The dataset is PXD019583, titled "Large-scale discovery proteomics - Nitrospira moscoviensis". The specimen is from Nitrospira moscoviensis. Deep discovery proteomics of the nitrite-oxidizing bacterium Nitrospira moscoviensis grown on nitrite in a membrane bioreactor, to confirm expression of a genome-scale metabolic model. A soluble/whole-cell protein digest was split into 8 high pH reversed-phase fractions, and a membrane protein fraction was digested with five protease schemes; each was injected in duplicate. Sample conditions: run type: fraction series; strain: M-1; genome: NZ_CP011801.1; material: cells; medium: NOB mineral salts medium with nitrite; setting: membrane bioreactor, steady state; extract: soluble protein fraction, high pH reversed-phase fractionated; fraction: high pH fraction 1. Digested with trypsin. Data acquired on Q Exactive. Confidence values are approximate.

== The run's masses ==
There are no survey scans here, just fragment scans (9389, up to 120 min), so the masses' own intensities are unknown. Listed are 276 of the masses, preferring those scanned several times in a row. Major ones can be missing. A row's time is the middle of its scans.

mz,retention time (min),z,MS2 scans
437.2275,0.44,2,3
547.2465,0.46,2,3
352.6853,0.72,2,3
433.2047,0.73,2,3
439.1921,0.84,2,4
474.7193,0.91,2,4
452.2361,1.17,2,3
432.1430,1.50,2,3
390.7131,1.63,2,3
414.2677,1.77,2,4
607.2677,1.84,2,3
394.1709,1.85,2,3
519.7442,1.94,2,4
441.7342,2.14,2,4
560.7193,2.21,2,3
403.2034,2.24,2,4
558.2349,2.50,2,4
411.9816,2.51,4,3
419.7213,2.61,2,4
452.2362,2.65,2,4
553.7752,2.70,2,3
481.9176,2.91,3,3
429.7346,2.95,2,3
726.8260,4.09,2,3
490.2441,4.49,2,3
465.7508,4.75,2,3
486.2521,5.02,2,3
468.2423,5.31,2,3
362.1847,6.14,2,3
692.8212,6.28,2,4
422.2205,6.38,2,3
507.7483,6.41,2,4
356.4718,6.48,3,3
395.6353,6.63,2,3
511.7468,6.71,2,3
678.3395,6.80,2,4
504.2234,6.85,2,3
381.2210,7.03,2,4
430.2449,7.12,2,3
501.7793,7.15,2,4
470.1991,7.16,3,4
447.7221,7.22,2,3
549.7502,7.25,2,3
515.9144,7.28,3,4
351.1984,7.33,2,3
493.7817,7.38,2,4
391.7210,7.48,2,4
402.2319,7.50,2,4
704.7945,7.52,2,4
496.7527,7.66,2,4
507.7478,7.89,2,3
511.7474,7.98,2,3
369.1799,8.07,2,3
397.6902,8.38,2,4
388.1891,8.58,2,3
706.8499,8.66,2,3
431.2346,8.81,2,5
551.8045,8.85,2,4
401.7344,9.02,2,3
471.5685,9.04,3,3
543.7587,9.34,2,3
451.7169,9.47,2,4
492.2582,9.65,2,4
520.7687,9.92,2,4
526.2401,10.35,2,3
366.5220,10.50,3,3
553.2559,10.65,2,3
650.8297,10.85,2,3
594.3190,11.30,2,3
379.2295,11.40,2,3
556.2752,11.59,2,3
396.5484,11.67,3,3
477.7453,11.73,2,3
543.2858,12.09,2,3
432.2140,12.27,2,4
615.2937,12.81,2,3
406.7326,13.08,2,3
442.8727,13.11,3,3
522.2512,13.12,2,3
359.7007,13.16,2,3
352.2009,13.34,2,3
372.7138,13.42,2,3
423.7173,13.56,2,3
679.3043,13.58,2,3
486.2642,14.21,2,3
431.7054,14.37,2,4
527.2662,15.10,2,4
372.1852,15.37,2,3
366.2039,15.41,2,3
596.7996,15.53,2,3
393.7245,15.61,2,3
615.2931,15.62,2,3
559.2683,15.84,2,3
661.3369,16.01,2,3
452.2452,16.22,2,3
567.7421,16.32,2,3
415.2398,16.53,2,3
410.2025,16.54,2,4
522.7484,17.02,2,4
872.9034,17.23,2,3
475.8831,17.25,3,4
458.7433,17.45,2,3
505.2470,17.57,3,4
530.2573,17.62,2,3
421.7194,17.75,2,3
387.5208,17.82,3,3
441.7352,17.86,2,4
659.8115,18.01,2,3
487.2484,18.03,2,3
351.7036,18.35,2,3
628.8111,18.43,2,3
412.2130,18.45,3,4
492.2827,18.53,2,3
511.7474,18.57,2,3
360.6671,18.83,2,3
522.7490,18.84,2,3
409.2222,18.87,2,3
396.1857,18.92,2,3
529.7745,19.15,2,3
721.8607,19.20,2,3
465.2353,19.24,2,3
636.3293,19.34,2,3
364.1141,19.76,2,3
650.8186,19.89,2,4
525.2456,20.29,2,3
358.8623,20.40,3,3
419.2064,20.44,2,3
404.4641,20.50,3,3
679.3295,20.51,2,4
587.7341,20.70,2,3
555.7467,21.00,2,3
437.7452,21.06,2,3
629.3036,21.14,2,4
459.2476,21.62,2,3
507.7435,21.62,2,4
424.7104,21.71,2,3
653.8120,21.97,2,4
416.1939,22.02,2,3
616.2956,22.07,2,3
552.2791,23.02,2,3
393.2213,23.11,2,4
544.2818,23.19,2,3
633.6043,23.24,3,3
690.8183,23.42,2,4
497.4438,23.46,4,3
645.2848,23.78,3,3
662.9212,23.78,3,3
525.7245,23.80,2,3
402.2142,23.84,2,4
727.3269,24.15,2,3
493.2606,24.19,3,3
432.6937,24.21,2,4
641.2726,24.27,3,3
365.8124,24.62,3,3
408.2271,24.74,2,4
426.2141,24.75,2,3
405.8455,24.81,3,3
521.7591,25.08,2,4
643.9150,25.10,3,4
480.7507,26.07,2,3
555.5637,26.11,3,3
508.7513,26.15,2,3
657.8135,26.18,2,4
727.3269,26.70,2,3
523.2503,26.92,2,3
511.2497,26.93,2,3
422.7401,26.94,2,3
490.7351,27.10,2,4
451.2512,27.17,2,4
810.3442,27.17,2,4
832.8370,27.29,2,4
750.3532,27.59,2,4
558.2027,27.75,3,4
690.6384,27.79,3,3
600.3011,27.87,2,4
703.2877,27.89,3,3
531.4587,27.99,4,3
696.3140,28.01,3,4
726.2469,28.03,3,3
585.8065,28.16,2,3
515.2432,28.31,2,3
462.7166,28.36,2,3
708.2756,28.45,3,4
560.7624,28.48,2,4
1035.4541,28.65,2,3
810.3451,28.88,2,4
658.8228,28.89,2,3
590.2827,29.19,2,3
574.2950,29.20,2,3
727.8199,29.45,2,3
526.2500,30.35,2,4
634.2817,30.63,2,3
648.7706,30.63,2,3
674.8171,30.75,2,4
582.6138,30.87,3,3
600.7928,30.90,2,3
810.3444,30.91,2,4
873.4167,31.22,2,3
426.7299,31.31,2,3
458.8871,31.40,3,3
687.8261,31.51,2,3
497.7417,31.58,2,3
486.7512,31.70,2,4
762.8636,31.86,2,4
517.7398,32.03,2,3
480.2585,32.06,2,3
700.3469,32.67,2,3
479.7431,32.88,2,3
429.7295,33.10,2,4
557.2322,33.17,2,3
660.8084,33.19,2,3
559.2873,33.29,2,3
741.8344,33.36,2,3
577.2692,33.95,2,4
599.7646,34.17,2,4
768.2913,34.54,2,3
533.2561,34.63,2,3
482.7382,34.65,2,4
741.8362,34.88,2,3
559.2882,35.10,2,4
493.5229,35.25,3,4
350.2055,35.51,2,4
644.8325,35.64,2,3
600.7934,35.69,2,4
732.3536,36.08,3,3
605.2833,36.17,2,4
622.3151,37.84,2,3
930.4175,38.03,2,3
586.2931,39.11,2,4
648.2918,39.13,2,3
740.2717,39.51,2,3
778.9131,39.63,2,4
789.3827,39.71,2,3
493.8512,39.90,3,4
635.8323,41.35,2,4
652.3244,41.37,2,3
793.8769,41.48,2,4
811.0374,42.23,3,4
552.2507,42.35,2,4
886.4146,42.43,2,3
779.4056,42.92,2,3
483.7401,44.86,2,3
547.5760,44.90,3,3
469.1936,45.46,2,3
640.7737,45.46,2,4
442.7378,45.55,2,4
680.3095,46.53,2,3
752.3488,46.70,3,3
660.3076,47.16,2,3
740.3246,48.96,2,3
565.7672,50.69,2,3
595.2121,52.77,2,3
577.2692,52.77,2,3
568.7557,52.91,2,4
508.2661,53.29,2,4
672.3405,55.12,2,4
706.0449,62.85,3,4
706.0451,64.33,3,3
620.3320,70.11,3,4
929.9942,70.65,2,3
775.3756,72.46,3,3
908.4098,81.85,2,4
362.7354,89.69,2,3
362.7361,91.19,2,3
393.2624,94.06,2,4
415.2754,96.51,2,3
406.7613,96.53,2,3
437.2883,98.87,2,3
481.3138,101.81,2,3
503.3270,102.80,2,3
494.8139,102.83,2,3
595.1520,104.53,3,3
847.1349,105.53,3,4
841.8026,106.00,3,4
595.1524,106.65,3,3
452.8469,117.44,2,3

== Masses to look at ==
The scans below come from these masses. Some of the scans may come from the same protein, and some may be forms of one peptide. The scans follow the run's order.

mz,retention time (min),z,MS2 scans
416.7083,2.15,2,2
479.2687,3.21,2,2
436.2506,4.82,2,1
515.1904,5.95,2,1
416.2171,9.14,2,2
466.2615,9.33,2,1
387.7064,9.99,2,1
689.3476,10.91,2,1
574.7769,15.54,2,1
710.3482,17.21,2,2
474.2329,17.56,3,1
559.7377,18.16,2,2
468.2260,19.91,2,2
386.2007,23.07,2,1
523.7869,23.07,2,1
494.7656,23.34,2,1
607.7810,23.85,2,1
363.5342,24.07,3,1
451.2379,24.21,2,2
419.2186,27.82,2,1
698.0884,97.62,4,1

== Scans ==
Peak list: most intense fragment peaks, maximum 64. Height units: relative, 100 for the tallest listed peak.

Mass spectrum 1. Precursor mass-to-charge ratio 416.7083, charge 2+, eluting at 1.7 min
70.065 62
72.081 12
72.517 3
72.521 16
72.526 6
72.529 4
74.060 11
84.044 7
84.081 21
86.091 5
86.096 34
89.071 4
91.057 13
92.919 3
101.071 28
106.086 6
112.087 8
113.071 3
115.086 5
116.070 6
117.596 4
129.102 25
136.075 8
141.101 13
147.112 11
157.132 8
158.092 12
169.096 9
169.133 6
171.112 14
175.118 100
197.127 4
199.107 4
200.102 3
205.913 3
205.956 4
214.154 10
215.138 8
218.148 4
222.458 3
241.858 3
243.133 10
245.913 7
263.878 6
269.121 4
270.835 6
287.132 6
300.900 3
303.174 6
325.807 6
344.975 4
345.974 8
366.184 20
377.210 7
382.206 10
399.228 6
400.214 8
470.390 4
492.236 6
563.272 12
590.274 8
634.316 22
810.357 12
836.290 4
Labelled peaks:
y1 +R	175.118
y3 +TT	377.210
y4 +D	492.236
y5 +A	563.272
y7^2+ +PA	366.184
b2 +TP	199.107
y1-17	158.092
a1	74.060
a2	171.112
imm(P)	70.065
imm(R-17)	112.087
First choice: TPAADTTR, very high

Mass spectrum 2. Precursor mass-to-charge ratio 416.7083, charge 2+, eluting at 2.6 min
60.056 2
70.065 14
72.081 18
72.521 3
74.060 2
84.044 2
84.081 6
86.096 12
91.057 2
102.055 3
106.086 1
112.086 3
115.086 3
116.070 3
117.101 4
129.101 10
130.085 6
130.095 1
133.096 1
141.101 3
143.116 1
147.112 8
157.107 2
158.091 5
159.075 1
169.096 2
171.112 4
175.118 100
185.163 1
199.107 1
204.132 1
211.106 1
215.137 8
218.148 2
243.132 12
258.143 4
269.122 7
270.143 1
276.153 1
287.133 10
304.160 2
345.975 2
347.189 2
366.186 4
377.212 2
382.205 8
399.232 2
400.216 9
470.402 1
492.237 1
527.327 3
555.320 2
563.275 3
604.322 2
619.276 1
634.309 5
Same precursor as scan 1. Shared peaks include that scan's b2, y1, y3, y4, y5 and y7^2+.
Labelled peaks:
y1 +R	175.118
y3 +TT	377.212
y4 +D	492.237
y5 +A	563.275
y6 +A	634.309
y7^2+ +P	366.186
b2 +TP	199.107
b3 +A	270.143
y1-18	157.107
y1-17	158.091
a1	74.060
a2	171.112
int. PA-28	141.101
int. PA	169.096
imm(P)	70.065
imm(R-17)	112.086
First choice: TPAADTTR, very high

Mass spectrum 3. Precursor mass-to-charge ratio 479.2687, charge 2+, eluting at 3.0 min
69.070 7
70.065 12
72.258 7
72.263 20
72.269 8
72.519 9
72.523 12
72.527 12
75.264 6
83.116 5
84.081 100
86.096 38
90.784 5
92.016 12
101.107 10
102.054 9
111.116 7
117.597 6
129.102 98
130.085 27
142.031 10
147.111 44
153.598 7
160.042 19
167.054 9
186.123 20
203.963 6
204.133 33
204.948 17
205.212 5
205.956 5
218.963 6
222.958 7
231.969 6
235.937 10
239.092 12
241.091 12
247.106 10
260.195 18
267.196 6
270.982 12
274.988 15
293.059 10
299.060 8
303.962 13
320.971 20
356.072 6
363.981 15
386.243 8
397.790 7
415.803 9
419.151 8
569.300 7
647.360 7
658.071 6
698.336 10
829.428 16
Labelled peaks:
y1 +K	147.111
y2 +I	260.195
y8	829.428
b2 +KG	186.123
b6	569.300
b7 +E	698.336
y1-18	129.102
y1-17	130.085
a1	101.107
imm(P)	70.065
imm(K-17)	84.081
imm(L/I)	86.096
imm(E)	102.054
First choice: KGPTGQEIK, very high

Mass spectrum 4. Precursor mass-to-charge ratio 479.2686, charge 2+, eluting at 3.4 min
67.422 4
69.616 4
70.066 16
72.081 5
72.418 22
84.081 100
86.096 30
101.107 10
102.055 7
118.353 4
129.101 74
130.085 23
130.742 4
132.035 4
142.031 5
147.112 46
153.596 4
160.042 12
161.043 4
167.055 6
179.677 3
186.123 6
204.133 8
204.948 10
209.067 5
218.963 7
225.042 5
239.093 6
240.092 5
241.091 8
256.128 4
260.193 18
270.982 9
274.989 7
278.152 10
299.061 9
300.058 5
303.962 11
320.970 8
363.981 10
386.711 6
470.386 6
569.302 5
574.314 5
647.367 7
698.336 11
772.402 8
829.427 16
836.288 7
The same precursor as scan 3 and at about the same time. The peaks in common include that scan's b2, b6, b7, y1, y2 and y8.
Labelled peaks:
y1 +K	147.112
y2 +I	260.193
y5 +GQE	574.314
y7 +PT	772.402
y7^2+	386.711
y8 +G	829.427
b2 +KG	186.123
b6	569.302
b7 +E	698.336
y1-18	129.101
y1-17	130.085
a1	101.107
int. GPT	256.128
imm(P)	70.066
imm(K-17)	84.081
imm(L/I)	86.096
imm(E)	102.055
First choice: KGPTGQEIK, very high

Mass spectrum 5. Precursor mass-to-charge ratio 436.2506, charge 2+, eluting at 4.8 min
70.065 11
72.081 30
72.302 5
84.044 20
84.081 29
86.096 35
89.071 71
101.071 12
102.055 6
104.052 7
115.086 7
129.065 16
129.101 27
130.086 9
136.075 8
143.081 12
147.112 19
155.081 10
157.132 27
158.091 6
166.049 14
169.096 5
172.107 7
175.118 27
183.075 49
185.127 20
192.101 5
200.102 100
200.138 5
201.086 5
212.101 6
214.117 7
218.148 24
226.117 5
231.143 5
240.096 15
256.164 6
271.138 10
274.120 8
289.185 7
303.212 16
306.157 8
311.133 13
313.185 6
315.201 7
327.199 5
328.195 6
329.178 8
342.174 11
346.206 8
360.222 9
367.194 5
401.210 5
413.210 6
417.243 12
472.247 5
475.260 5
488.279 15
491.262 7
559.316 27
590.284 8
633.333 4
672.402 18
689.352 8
Labelled peaks:
y1 +K	147.112
y2 +A	218.148
y3 +Q	346.206
y4 +A	417.243
y5 +A	488.279
y6 +A	559.316
y7 +I	672.402
b2 +AQ	200.102
b3 +I	313.185
y1-18	129.101
y1-17	130.086
y2-18	200.138
y3-18	328.195
y3-17	329.178
b2-17	183.075
b4-17	367.194
a2	172.107
int. AAA	214.117
int. IAA	256.164
int. AAQ	271.138
int. IAAA	327.199
int. AAAQ	342.174
imm(Q-17)	84.044
imm(K-17)	84.081
imm(L/I)	86.096
imm(Q)	101.071
First choice: AQIAAAQAK, very high

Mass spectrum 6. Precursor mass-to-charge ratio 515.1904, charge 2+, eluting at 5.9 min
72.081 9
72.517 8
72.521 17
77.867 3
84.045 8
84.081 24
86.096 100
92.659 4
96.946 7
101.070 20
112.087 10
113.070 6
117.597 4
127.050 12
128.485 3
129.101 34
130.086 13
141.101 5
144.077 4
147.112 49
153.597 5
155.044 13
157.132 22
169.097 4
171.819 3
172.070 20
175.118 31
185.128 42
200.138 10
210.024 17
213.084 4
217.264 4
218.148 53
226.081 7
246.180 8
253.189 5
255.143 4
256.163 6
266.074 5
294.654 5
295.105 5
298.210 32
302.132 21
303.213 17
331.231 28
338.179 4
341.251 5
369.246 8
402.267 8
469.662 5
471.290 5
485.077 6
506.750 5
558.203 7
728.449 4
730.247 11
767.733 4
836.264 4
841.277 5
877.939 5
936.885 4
Labelled peaks: nothing assigned
First choice: unassigned

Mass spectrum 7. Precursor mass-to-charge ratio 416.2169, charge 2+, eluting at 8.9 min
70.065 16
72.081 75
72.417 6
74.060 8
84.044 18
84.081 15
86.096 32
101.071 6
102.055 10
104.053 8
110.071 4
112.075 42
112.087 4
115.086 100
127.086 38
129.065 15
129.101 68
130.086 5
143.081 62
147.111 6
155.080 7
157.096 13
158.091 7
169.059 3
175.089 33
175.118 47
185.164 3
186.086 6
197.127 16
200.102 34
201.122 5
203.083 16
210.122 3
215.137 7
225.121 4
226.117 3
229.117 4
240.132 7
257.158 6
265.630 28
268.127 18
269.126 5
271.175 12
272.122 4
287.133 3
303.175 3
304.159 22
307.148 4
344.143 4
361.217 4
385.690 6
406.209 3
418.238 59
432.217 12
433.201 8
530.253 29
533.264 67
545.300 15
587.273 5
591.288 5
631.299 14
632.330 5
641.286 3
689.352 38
Labelled peaks:
y1 +R	175.118
y3 +SV	361.217
y4 +G	418.238
y5 +D	533.264
y6 +V	632.330
y7 +G	689.352
b2 +AA	143.081
b3 +G	200.102
y1-17	158.091
y2-17	257.158
a2	115.086
int. AG-28	101.071
int. AG	129.065
int. GV-28	129.101
int. GV	157.096
int. GVD	272.122
imm(V)	72.081
imm(R-17)	112.087
First choice: AAGVDGSVR, very high

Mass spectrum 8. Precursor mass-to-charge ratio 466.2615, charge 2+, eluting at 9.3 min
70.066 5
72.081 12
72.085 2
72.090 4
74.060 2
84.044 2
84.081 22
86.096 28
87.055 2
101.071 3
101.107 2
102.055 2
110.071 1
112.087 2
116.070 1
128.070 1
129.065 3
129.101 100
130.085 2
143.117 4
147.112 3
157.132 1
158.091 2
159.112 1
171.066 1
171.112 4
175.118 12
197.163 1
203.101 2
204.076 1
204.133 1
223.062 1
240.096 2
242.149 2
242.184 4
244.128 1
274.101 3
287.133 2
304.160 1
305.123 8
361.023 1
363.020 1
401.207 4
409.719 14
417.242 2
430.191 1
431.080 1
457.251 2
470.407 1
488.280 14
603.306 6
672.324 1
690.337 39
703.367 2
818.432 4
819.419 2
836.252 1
Labelled peaks:
y1 +R	175.118
y2 +E	304.160
y3 +L	417.242
y4 +A	488.280
y5 +D	603.306
y6 +S	690.337
y7 +K	818.432
y7^2+	409.719
b2 +IK	242.184
y1-17	158.091
y2-17	287.133
y6-18	672.324
y7-17^2+	401.207
precursor-18^2+	457.251
int. SDA	274.101
imm(E-18)	84.044
imm(K-17)	84.081
imm(L/I)	86.096
imm(K)	101.107
imm(E)	102.055
imm(R-17)	112.087
First choice: IKSDALER, very high

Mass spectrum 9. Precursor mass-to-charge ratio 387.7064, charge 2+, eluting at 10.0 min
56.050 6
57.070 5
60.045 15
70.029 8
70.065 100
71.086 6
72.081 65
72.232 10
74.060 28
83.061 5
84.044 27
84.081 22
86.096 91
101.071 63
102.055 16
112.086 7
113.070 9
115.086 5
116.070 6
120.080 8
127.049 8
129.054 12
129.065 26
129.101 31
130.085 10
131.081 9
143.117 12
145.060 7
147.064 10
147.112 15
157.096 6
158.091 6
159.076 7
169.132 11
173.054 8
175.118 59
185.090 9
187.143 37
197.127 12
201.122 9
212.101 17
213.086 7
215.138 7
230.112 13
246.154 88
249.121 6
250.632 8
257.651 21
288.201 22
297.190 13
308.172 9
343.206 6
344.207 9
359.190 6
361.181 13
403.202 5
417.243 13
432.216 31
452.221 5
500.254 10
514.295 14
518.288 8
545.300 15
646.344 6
Labelled peaks:
y1 +R	175.118
y2 +A	246.154
y3 +D	361.181
y4 +A	432.216
y5 +L	545.300
y6 +T	646.344
b2 +GA	129.065
b3 +T	230.112
y1-17	158.091
b3-18	212.101
a2	101.071
imm(T)	74.060
imm(L/I)	86.096
imm(R-17)	112.086
First choice: GATLADAR, very high

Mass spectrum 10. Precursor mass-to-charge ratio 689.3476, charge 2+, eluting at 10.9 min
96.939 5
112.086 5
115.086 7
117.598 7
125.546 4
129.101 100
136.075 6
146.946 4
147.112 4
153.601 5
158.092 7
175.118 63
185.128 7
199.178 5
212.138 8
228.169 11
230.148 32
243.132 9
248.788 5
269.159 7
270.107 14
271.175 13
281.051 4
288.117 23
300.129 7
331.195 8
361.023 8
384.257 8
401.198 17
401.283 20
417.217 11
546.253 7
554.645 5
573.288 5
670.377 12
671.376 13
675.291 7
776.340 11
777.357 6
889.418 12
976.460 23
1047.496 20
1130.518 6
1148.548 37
Labelled peaks:
y1 +R	175.118
y4 +GNA	417.217
y5 +E	546.253
y7 +TE	776.340
y9 +SL	976.460
y10 +A	1047.496
y11 +T	1148.548
b2 +TK	230.148
b3 +T	331.195
y1-17	158.092
b2-18	212.138
imm(R-17)	112.086
First choice: TKTASLTEEGNAR, very high

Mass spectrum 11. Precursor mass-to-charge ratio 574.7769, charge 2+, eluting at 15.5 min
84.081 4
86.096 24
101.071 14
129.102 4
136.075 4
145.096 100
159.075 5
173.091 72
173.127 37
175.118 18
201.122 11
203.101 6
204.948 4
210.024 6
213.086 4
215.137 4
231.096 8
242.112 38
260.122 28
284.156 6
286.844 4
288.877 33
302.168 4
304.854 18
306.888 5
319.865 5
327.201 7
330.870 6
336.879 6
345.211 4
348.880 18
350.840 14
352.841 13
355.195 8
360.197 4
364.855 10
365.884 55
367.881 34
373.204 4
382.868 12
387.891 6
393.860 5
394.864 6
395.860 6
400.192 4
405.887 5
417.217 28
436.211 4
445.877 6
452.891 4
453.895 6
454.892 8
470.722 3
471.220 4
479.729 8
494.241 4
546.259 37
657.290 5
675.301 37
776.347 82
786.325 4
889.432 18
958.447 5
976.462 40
Relative to scan 10, this peptide measures about 229.14 Da lighter. Shared peaks include scan 10's y1, y4, y5, y7 and y9.
Labelled peaks:
y1 +R	175.118
y3 +NA	360.197
y4 +G	417.217
y5 +E	546.259
y6 +E	675.301
y7 +T	776.347
y8 +L	889.432
y9 +S	976.462
b2 +TA	173.091
b3 +S	260.122
b4 +L	373.204
y4-17	400.192
y6-18	657.290
y8-18^2+	436.211
y9-18	958.447
y9-18^2+	479.729
b3-18	242.112
b4-18	355.195
a2	145.096
a4	345.211
int. AS	159.075
int. SL-28	173.127
int. SL	201.122
int. TE-28	203.101
int. TE-18	213.086
int. LT	215.137
int. TE	231.096
int. SLT-18	284.156
int. SLT	302.168
imm(L/I)	86.096
First choice: TASLTEEGNAR, very high

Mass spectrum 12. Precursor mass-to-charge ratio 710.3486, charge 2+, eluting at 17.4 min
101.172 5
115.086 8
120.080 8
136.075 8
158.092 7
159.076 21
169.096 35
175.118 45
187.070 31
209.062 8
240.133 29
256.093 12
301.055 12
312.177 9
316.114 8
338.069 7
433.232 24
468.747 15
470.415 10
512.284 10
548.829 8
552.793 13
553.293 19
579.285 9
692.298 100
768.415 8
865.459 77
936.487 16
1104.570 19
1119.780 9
Labelled peaks:
y1 +R	175.118
y2 +H	312.177
y4 +TV	512.284
y6 +QQ	768.415
y7 +P	865.459
y7^2+	433.232
y8 +A	936.487
y8^2+	468.747
y10 +PA	1104.570
y10^2+	552.793
b2 +GE	187.070
b3 +E	316.114
y1-17	158.092
a2	159.076
int. PA	169.096
int. PAA	240.133
First choice: GEEPAAPQQTVHR, very high

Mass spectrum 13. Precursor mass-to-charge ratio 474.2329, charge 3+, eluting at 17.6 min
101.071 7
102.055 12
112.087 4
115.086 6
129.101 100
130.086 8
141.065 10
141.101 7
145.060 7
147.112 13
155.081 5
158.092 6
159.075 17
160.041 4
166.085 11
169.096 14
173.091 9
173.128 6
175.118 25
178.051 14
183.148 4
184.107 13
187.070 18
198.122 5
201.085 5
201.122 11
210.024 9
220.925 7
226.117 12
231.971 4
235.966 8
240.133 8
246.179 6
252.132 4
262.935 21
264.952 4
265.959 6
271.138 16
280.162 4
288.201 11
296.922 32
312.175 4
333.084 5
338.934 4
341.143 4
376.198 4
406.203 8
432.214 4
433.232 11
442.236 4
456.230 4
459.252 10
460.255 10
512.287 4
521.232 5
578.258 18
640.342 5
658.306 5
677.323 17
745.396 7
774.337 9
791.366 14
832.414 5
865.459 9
Labelled peaks:
y1 +R	175.118
y2 +H	312.175
y4 +TV	512.287
y5 +Q	640.342
y7 +PQ	865.459
y7^2+	433.232
b2 +GE	187.070
y1-17	158.092
y6-17^2+	376.198
a2	159.075
imm(Q)	101.071
imm(E)	102.055
imm(R-17)	112.087
First choice: GEEPAAPQQTVHR with an M+1 precursor, high

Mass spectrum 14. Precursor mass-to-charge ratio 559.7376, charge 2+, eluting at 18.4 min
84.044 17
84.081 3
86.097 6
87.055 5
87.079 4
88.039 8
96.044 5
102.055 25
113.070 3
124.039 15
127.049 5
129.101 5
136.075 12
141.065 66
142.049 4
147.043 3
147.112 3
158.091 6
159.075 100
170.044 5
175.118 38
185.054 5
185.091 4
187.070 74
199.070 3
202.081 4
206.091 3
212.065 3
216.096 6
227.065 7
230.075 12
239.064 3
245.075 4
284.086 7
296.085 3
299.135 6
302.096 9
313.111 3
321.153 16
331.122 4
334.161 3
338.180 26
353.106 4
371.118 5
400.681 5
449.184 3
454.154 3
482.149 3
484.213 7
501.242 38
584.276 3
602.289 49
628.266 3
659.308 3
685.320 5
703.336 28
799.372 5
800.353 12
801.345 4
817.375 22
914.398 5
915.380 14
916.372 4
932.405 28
Labelled peaks:
y1 +R	175.118
y2 +Y	338.180
y3 +Y	501.242
y4 +T	602.289
y5 +T	703.336
y6 +N	817.375
y7 +D	932.405
b2 +GE	187.070
b3 +D	302.096
y1-17	158.091
y2-17	321.153
y3-17	484.213
y4-18	584.276
y5-18	685.320
y6-18	799.372
y6-17	800.353
y6-17^2+	400.681
y7-18	914.398
y7-17	915.380
b3-18	284.086
a2	159.075
int. DN-28	202.081
int. NT	216.096
int. ED-18	227.065
int. DN	230.075
int. ED	245.075
int. DNT-18	313.111
int. DNT	331.122
imm(E-18)	84.044
imm(N)	87.055
imm(D)	88.039
imm(E)	102.055
imm(Y)	136.075
First choice: GEDNTTYYR, very high

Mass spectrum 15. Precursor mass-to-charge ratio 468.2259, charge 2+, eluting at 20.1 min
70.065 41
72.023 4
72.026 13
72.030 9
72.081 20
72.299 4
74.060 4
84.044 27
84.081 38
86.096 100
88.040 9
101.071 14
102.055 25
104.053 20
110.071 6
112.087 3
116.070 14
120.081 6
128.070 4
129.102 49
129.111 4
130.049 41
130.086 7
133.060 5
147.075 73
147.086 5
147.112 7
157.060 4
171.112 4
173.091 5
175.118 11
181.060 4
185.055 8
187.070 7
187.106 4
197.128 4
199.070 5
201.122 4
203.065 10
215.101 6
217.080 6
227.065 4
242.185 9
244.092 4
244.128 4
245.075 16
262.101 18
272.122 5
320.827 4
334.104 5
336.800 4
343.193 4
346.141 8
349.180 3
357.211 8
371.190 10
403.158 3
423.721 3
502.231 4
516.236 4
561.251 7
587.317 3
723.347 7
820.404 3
Labelled peaks:
y1 +Q	147.075
y2 +D	262.101
b2 +LK	242.185
b3 +D	357.211
b5 +VM	587.317
y1-17	130.049
y2-18	244.092
y2-17	245.075
int. SD-18	185.055
int. DV-28	187.106
int. SD	203.065
int. DV	215.101
int. KD	244.128
int. MSD	334.104
int. KDV	343.193
int. DVM	346.141
imm(V)	72.081
imm(Q-17)	84.044
imm(K-17)	84.081
imm(L/I)	86.096
imm(D)	88.040
imm(Q)	101.071
imm(M)	104.053
First choice: LKDVMSDQ, low

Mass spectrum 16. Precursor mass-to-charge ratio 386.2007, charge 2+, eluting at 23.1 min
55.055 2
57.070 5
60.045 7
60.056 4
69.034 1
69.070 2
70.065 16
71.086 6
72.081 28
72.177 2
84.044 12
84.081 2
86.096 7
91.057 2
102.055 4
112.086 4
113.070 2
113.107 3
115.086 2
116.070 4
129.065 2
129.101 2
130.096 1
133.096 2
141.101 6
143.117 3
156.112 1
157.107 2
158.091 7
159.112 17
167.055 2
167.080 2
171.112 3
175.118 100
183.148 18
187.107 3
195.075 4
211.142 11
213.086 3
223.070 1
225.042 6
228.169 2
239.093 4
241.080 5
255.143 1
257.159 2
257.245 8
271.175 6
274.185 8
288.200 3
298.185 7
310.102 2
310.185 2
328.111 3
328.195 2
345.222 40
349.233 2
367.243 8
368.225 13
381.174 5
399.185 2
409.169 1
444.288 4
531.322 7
Labelled peaks: nothing assigned
First choice: no peptide assigned

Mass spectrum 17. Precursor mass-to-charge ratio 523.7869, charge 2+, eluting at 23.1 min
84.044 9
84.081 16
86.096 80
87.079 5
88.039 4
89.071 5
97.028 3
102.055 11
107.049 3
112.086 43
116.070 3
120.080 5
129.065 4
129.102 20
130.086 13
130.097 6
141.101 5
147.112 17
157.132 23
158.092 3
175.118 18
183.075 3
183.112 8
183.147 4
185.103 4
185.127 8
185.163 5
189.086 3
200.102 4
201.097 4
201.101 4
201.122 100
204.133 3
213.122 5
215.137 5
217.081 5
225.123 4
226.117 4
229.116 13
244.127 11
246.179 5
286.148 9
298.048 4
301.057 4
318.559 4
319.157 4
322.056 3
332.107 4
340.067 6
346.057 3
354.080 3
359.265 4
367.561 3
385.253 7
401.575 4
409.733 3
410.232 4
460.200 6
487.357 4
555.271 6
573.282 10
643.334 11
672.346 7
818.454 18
Labelled peaks:
y1 +K	147.112
y2 +V	246.179
y3 +I	359.265
y4 +K	487.357
y7 +SED	818.454
y7^2+	409.733
b2 +DL	229.116
y1-18	129.102
y1-17	130.086
a1	88.039
a2	201.122
int. SE-28	189.086
int. SE	217.081
int. DK	244.127
int. SED	332.107
int. SEDK	460.200
imm(E-18)	84.044
imm(K-17)	84.081
imm(L/I)	86.096
imm(E)	102.055
First choice: DLSEDKIVK, very high

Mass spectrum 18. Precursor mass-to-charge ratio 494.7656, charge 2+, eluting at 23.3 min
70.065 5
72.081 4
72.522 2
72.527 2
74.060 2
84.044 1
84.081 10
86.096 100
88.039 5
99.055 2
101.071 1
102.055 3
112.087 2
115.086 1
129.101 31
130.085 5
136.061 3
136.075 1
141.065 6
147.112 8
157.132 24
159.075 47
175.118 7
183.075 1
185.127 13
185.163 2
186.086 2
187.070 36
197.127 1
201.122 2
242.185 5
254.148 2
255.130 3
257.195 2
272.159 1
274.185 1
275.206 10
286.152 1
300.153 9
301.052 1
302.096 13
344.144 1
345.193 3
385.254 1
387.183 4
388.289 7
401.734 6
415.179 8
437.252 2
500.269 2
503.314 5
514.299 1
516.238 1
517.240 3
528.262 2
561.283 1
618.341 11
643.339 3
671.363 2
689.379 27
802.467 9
Labelled peaks:
y1 +K	147.112
y2 +K	275.206
y3 +L	388.289
y4 +D	503.314
y5 +D	618.341
y6 +A	689.379
y6^2+	345.193
y7 +L	802.467
y7^2+	401.734
y8^2+ +A	437.252
b2 +DA	187.070
b3 +L	300.153
y1-18	129.101
y1-17	130.085
y2-18	257.195
y6-18	671.363
a1	88.039
a2	159.075
a3	272.159
int. AL-28	157.132
int. AL	185.127
int. LK	242.185
int. ADD	302.096
int. DDL	344.144
int. LADD	415.179
imm(K-17)	84.081
imm(L/I)	86.096
First choice: DALADDLKK, very high

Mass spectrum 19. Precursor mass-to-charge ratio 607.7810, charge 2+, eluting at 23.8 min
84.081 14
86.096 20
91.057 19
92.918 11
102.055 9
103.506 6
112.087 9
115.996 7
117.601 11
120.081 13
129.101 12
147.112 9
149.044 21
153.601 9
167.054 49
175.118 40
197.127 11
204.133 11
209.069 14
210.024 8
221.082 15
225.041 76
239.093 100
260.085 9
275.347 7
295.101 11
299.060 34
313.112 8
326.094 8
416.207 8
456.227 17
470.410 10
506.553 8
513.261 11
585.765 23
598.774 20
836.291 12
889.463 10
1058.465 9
Labelled peaks: nothing assigned
First choice: no reliable match

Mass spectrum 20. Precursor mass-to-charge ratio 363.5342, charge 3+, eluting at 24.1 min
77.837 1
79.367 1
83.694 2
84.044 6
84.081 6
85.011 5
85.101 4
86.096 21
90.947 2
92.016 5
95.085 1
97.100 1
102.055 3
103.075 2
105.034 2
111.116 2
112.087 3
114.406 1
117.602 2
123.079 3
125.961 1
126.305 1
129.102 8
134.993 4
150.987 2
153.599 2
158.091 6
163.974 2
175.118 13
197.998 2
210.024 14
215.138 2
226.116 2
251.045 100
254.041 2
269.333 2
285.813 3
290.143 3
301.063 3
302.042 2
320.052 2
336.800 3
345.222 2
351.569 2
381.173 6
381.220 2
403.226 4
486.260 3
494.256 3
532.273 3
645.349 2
Labelled peaks:
y1 +R	175.118
y2 +D	290.143
y3 +I	403.226
y4 +E	532.273
y5 +L	645.349
y1-17	158.091
imm(E-18)	84.044
imm(K-17)	84.081
imm(L/I)	86.096
imm(E)	102.055
imm(R-17)	112.087
First choice: TDKVLEIDR, high

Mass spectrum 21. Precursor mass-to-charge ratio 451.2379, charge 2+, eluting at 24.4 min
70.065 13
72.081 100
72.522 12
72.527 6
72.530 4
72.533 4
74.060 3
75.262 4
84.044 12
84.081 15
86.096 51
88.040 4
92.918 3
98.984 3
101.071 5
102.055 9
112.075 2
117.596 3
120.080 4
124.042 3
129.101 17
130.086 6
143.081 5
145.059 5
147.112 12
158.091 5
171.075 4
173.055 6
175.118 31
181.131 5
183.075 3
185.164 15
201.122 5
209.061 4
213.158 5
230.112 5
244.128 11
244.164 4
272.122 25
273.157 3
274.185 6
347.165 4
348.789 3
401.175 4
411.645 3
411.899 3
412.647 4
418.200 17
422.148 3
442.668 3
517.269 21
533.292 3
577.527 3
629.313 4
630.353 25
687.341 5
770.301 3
Labelled peaks:
y1 +R	175.118
y3 +GD	347.165
y4 +A	418.200
y5 +V	517.269
y6 +L	630.353
b2 +DG	173.055
b3 +V	272.122
y1-17	158.091
y4-17	401.175
a1	88.040
a2	145.059
a3	244.128
int. VL-28	185.164
int. VL	213.158
imm(V)	72.081
imm(L/I)	86.096
First choice: DGVLVAGDR, very high

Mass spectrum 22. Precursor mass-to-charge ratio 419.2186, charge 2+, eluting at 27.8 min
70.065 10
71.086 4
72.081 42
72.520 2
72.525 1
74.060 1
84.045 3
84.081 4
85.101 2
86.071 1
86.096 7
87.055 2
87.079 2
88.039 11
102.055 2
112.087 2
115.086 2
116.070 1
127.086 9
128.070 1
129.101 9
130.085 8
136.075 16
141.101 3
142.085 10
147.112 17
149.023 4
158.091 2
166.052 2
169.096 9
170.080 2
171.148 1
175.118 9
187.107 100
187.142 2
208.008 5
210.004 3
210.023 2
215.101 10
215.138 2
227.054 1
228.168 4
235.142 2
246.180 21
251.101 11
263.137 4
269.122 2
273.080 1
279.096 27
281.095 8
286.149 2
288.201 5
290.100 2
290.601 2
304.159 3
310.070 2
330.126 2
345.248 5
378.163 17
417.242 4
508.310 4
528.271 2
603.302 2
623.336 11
Labelled peaks:
y1 +K	147.112
y2 +V	246.180
y3 +V	345.248
y4 +Y	508.310
y5 +D	623.336
b2 +DV	215.101
b3 +D	330.126
y1-18	129.101
y1-17	130.085
y2-18	228.168
a1	88.039
a2	187.107
int. YV-28	235.142
int. DY-28	251.101
int. YV	263.137
int. DY	279.096
int. VDY	378.163
imm(V)	72.081
imm(K-17)	84.081
imm(Y)	136.075
First choice: DVDYVVK, very high

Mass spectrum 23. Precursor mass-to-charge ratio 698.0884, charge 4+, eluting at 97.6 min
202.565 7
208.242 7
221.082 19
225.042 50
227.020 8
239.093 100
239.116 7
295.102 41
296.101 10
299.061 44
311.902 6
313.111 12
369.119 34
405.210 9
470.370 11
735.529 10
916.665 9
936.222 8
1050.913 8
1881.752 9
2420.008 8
Labelled peaks: nothing assigned
First choice: unidentified

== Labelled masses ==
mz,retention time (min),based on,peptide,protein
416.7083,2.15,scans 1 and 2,TPAADTTR,phoB
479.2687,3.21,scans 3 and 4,KGPTGQEIK,Uncharacterized protein (A0A0K2G9I3)
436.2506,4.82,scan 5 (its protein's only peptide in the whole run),AQIAAAQAK,Coiled coil domain-containing protein (A0A0K2GHF3) (rests on one peptide)
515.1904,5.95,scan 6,unknown,-
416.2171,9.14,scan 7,AAGVDGSVR,rpsM
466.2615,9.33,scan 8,IKSDALER,secA
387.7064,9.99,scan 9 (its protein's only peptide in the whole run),GATLADAR,purD (rests on one peptide)
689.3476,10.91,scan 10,TKTASLTEEGNAR,secA
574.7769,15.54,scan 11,TASLTEEGNAR,secA
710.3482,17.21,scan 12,GEEPAAPQQTVHR,secA
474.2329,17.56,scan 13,GEEPAAPQQTVHR with an M+1 precursor,secA
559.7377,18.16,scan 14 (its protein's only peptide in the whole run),GEDNTTYYR,ahcY (rests on one peptide)
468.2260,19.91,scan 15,LKDVMSDQ (uncertain),"phoB, if the peptide is right"
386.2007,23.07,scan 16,unknown,-
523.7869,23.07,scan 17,DLSEDKIVK,rpsM
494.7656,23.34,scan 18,DALADDLKK,secA
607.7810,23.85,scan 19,unknown,-
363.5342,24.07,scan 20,TDKVLEIDR,"Putative Proteasome, beta subunit (A0A0K2G8F0)"
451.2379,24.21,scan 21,DGVLVAGDR,"Putative Proteasome, beta subunit (A0A0K2G8F0)"
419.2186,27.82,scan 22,DVDYVVK,secA
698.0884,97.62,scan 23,unknown,-

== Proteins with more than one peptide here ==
- Scans 7 and 17: 2 peptides of Small ribosomal subunit protein uS13 (rpsM, A0A0K2G9N0). These scans cover residues 36-44 and 47-55 of its 130 residues.
- Scans 8, 10, 11, 12, 13, 18 and 22: 6 peptides of Protein translocase subunit SecA (secA, A0A0K2G7Q5). These scans cover residues 277-289, 324-330, 744-752, 829-836 and 870-882 of its 907 residues.
- Scans 20 and 21: 2 peptides of Putative Proteasome, beta subunit (NITMOv2_0803, A0A0K2G8F0). These scans cover residues 43-51 and 64-72 of its 257 residues.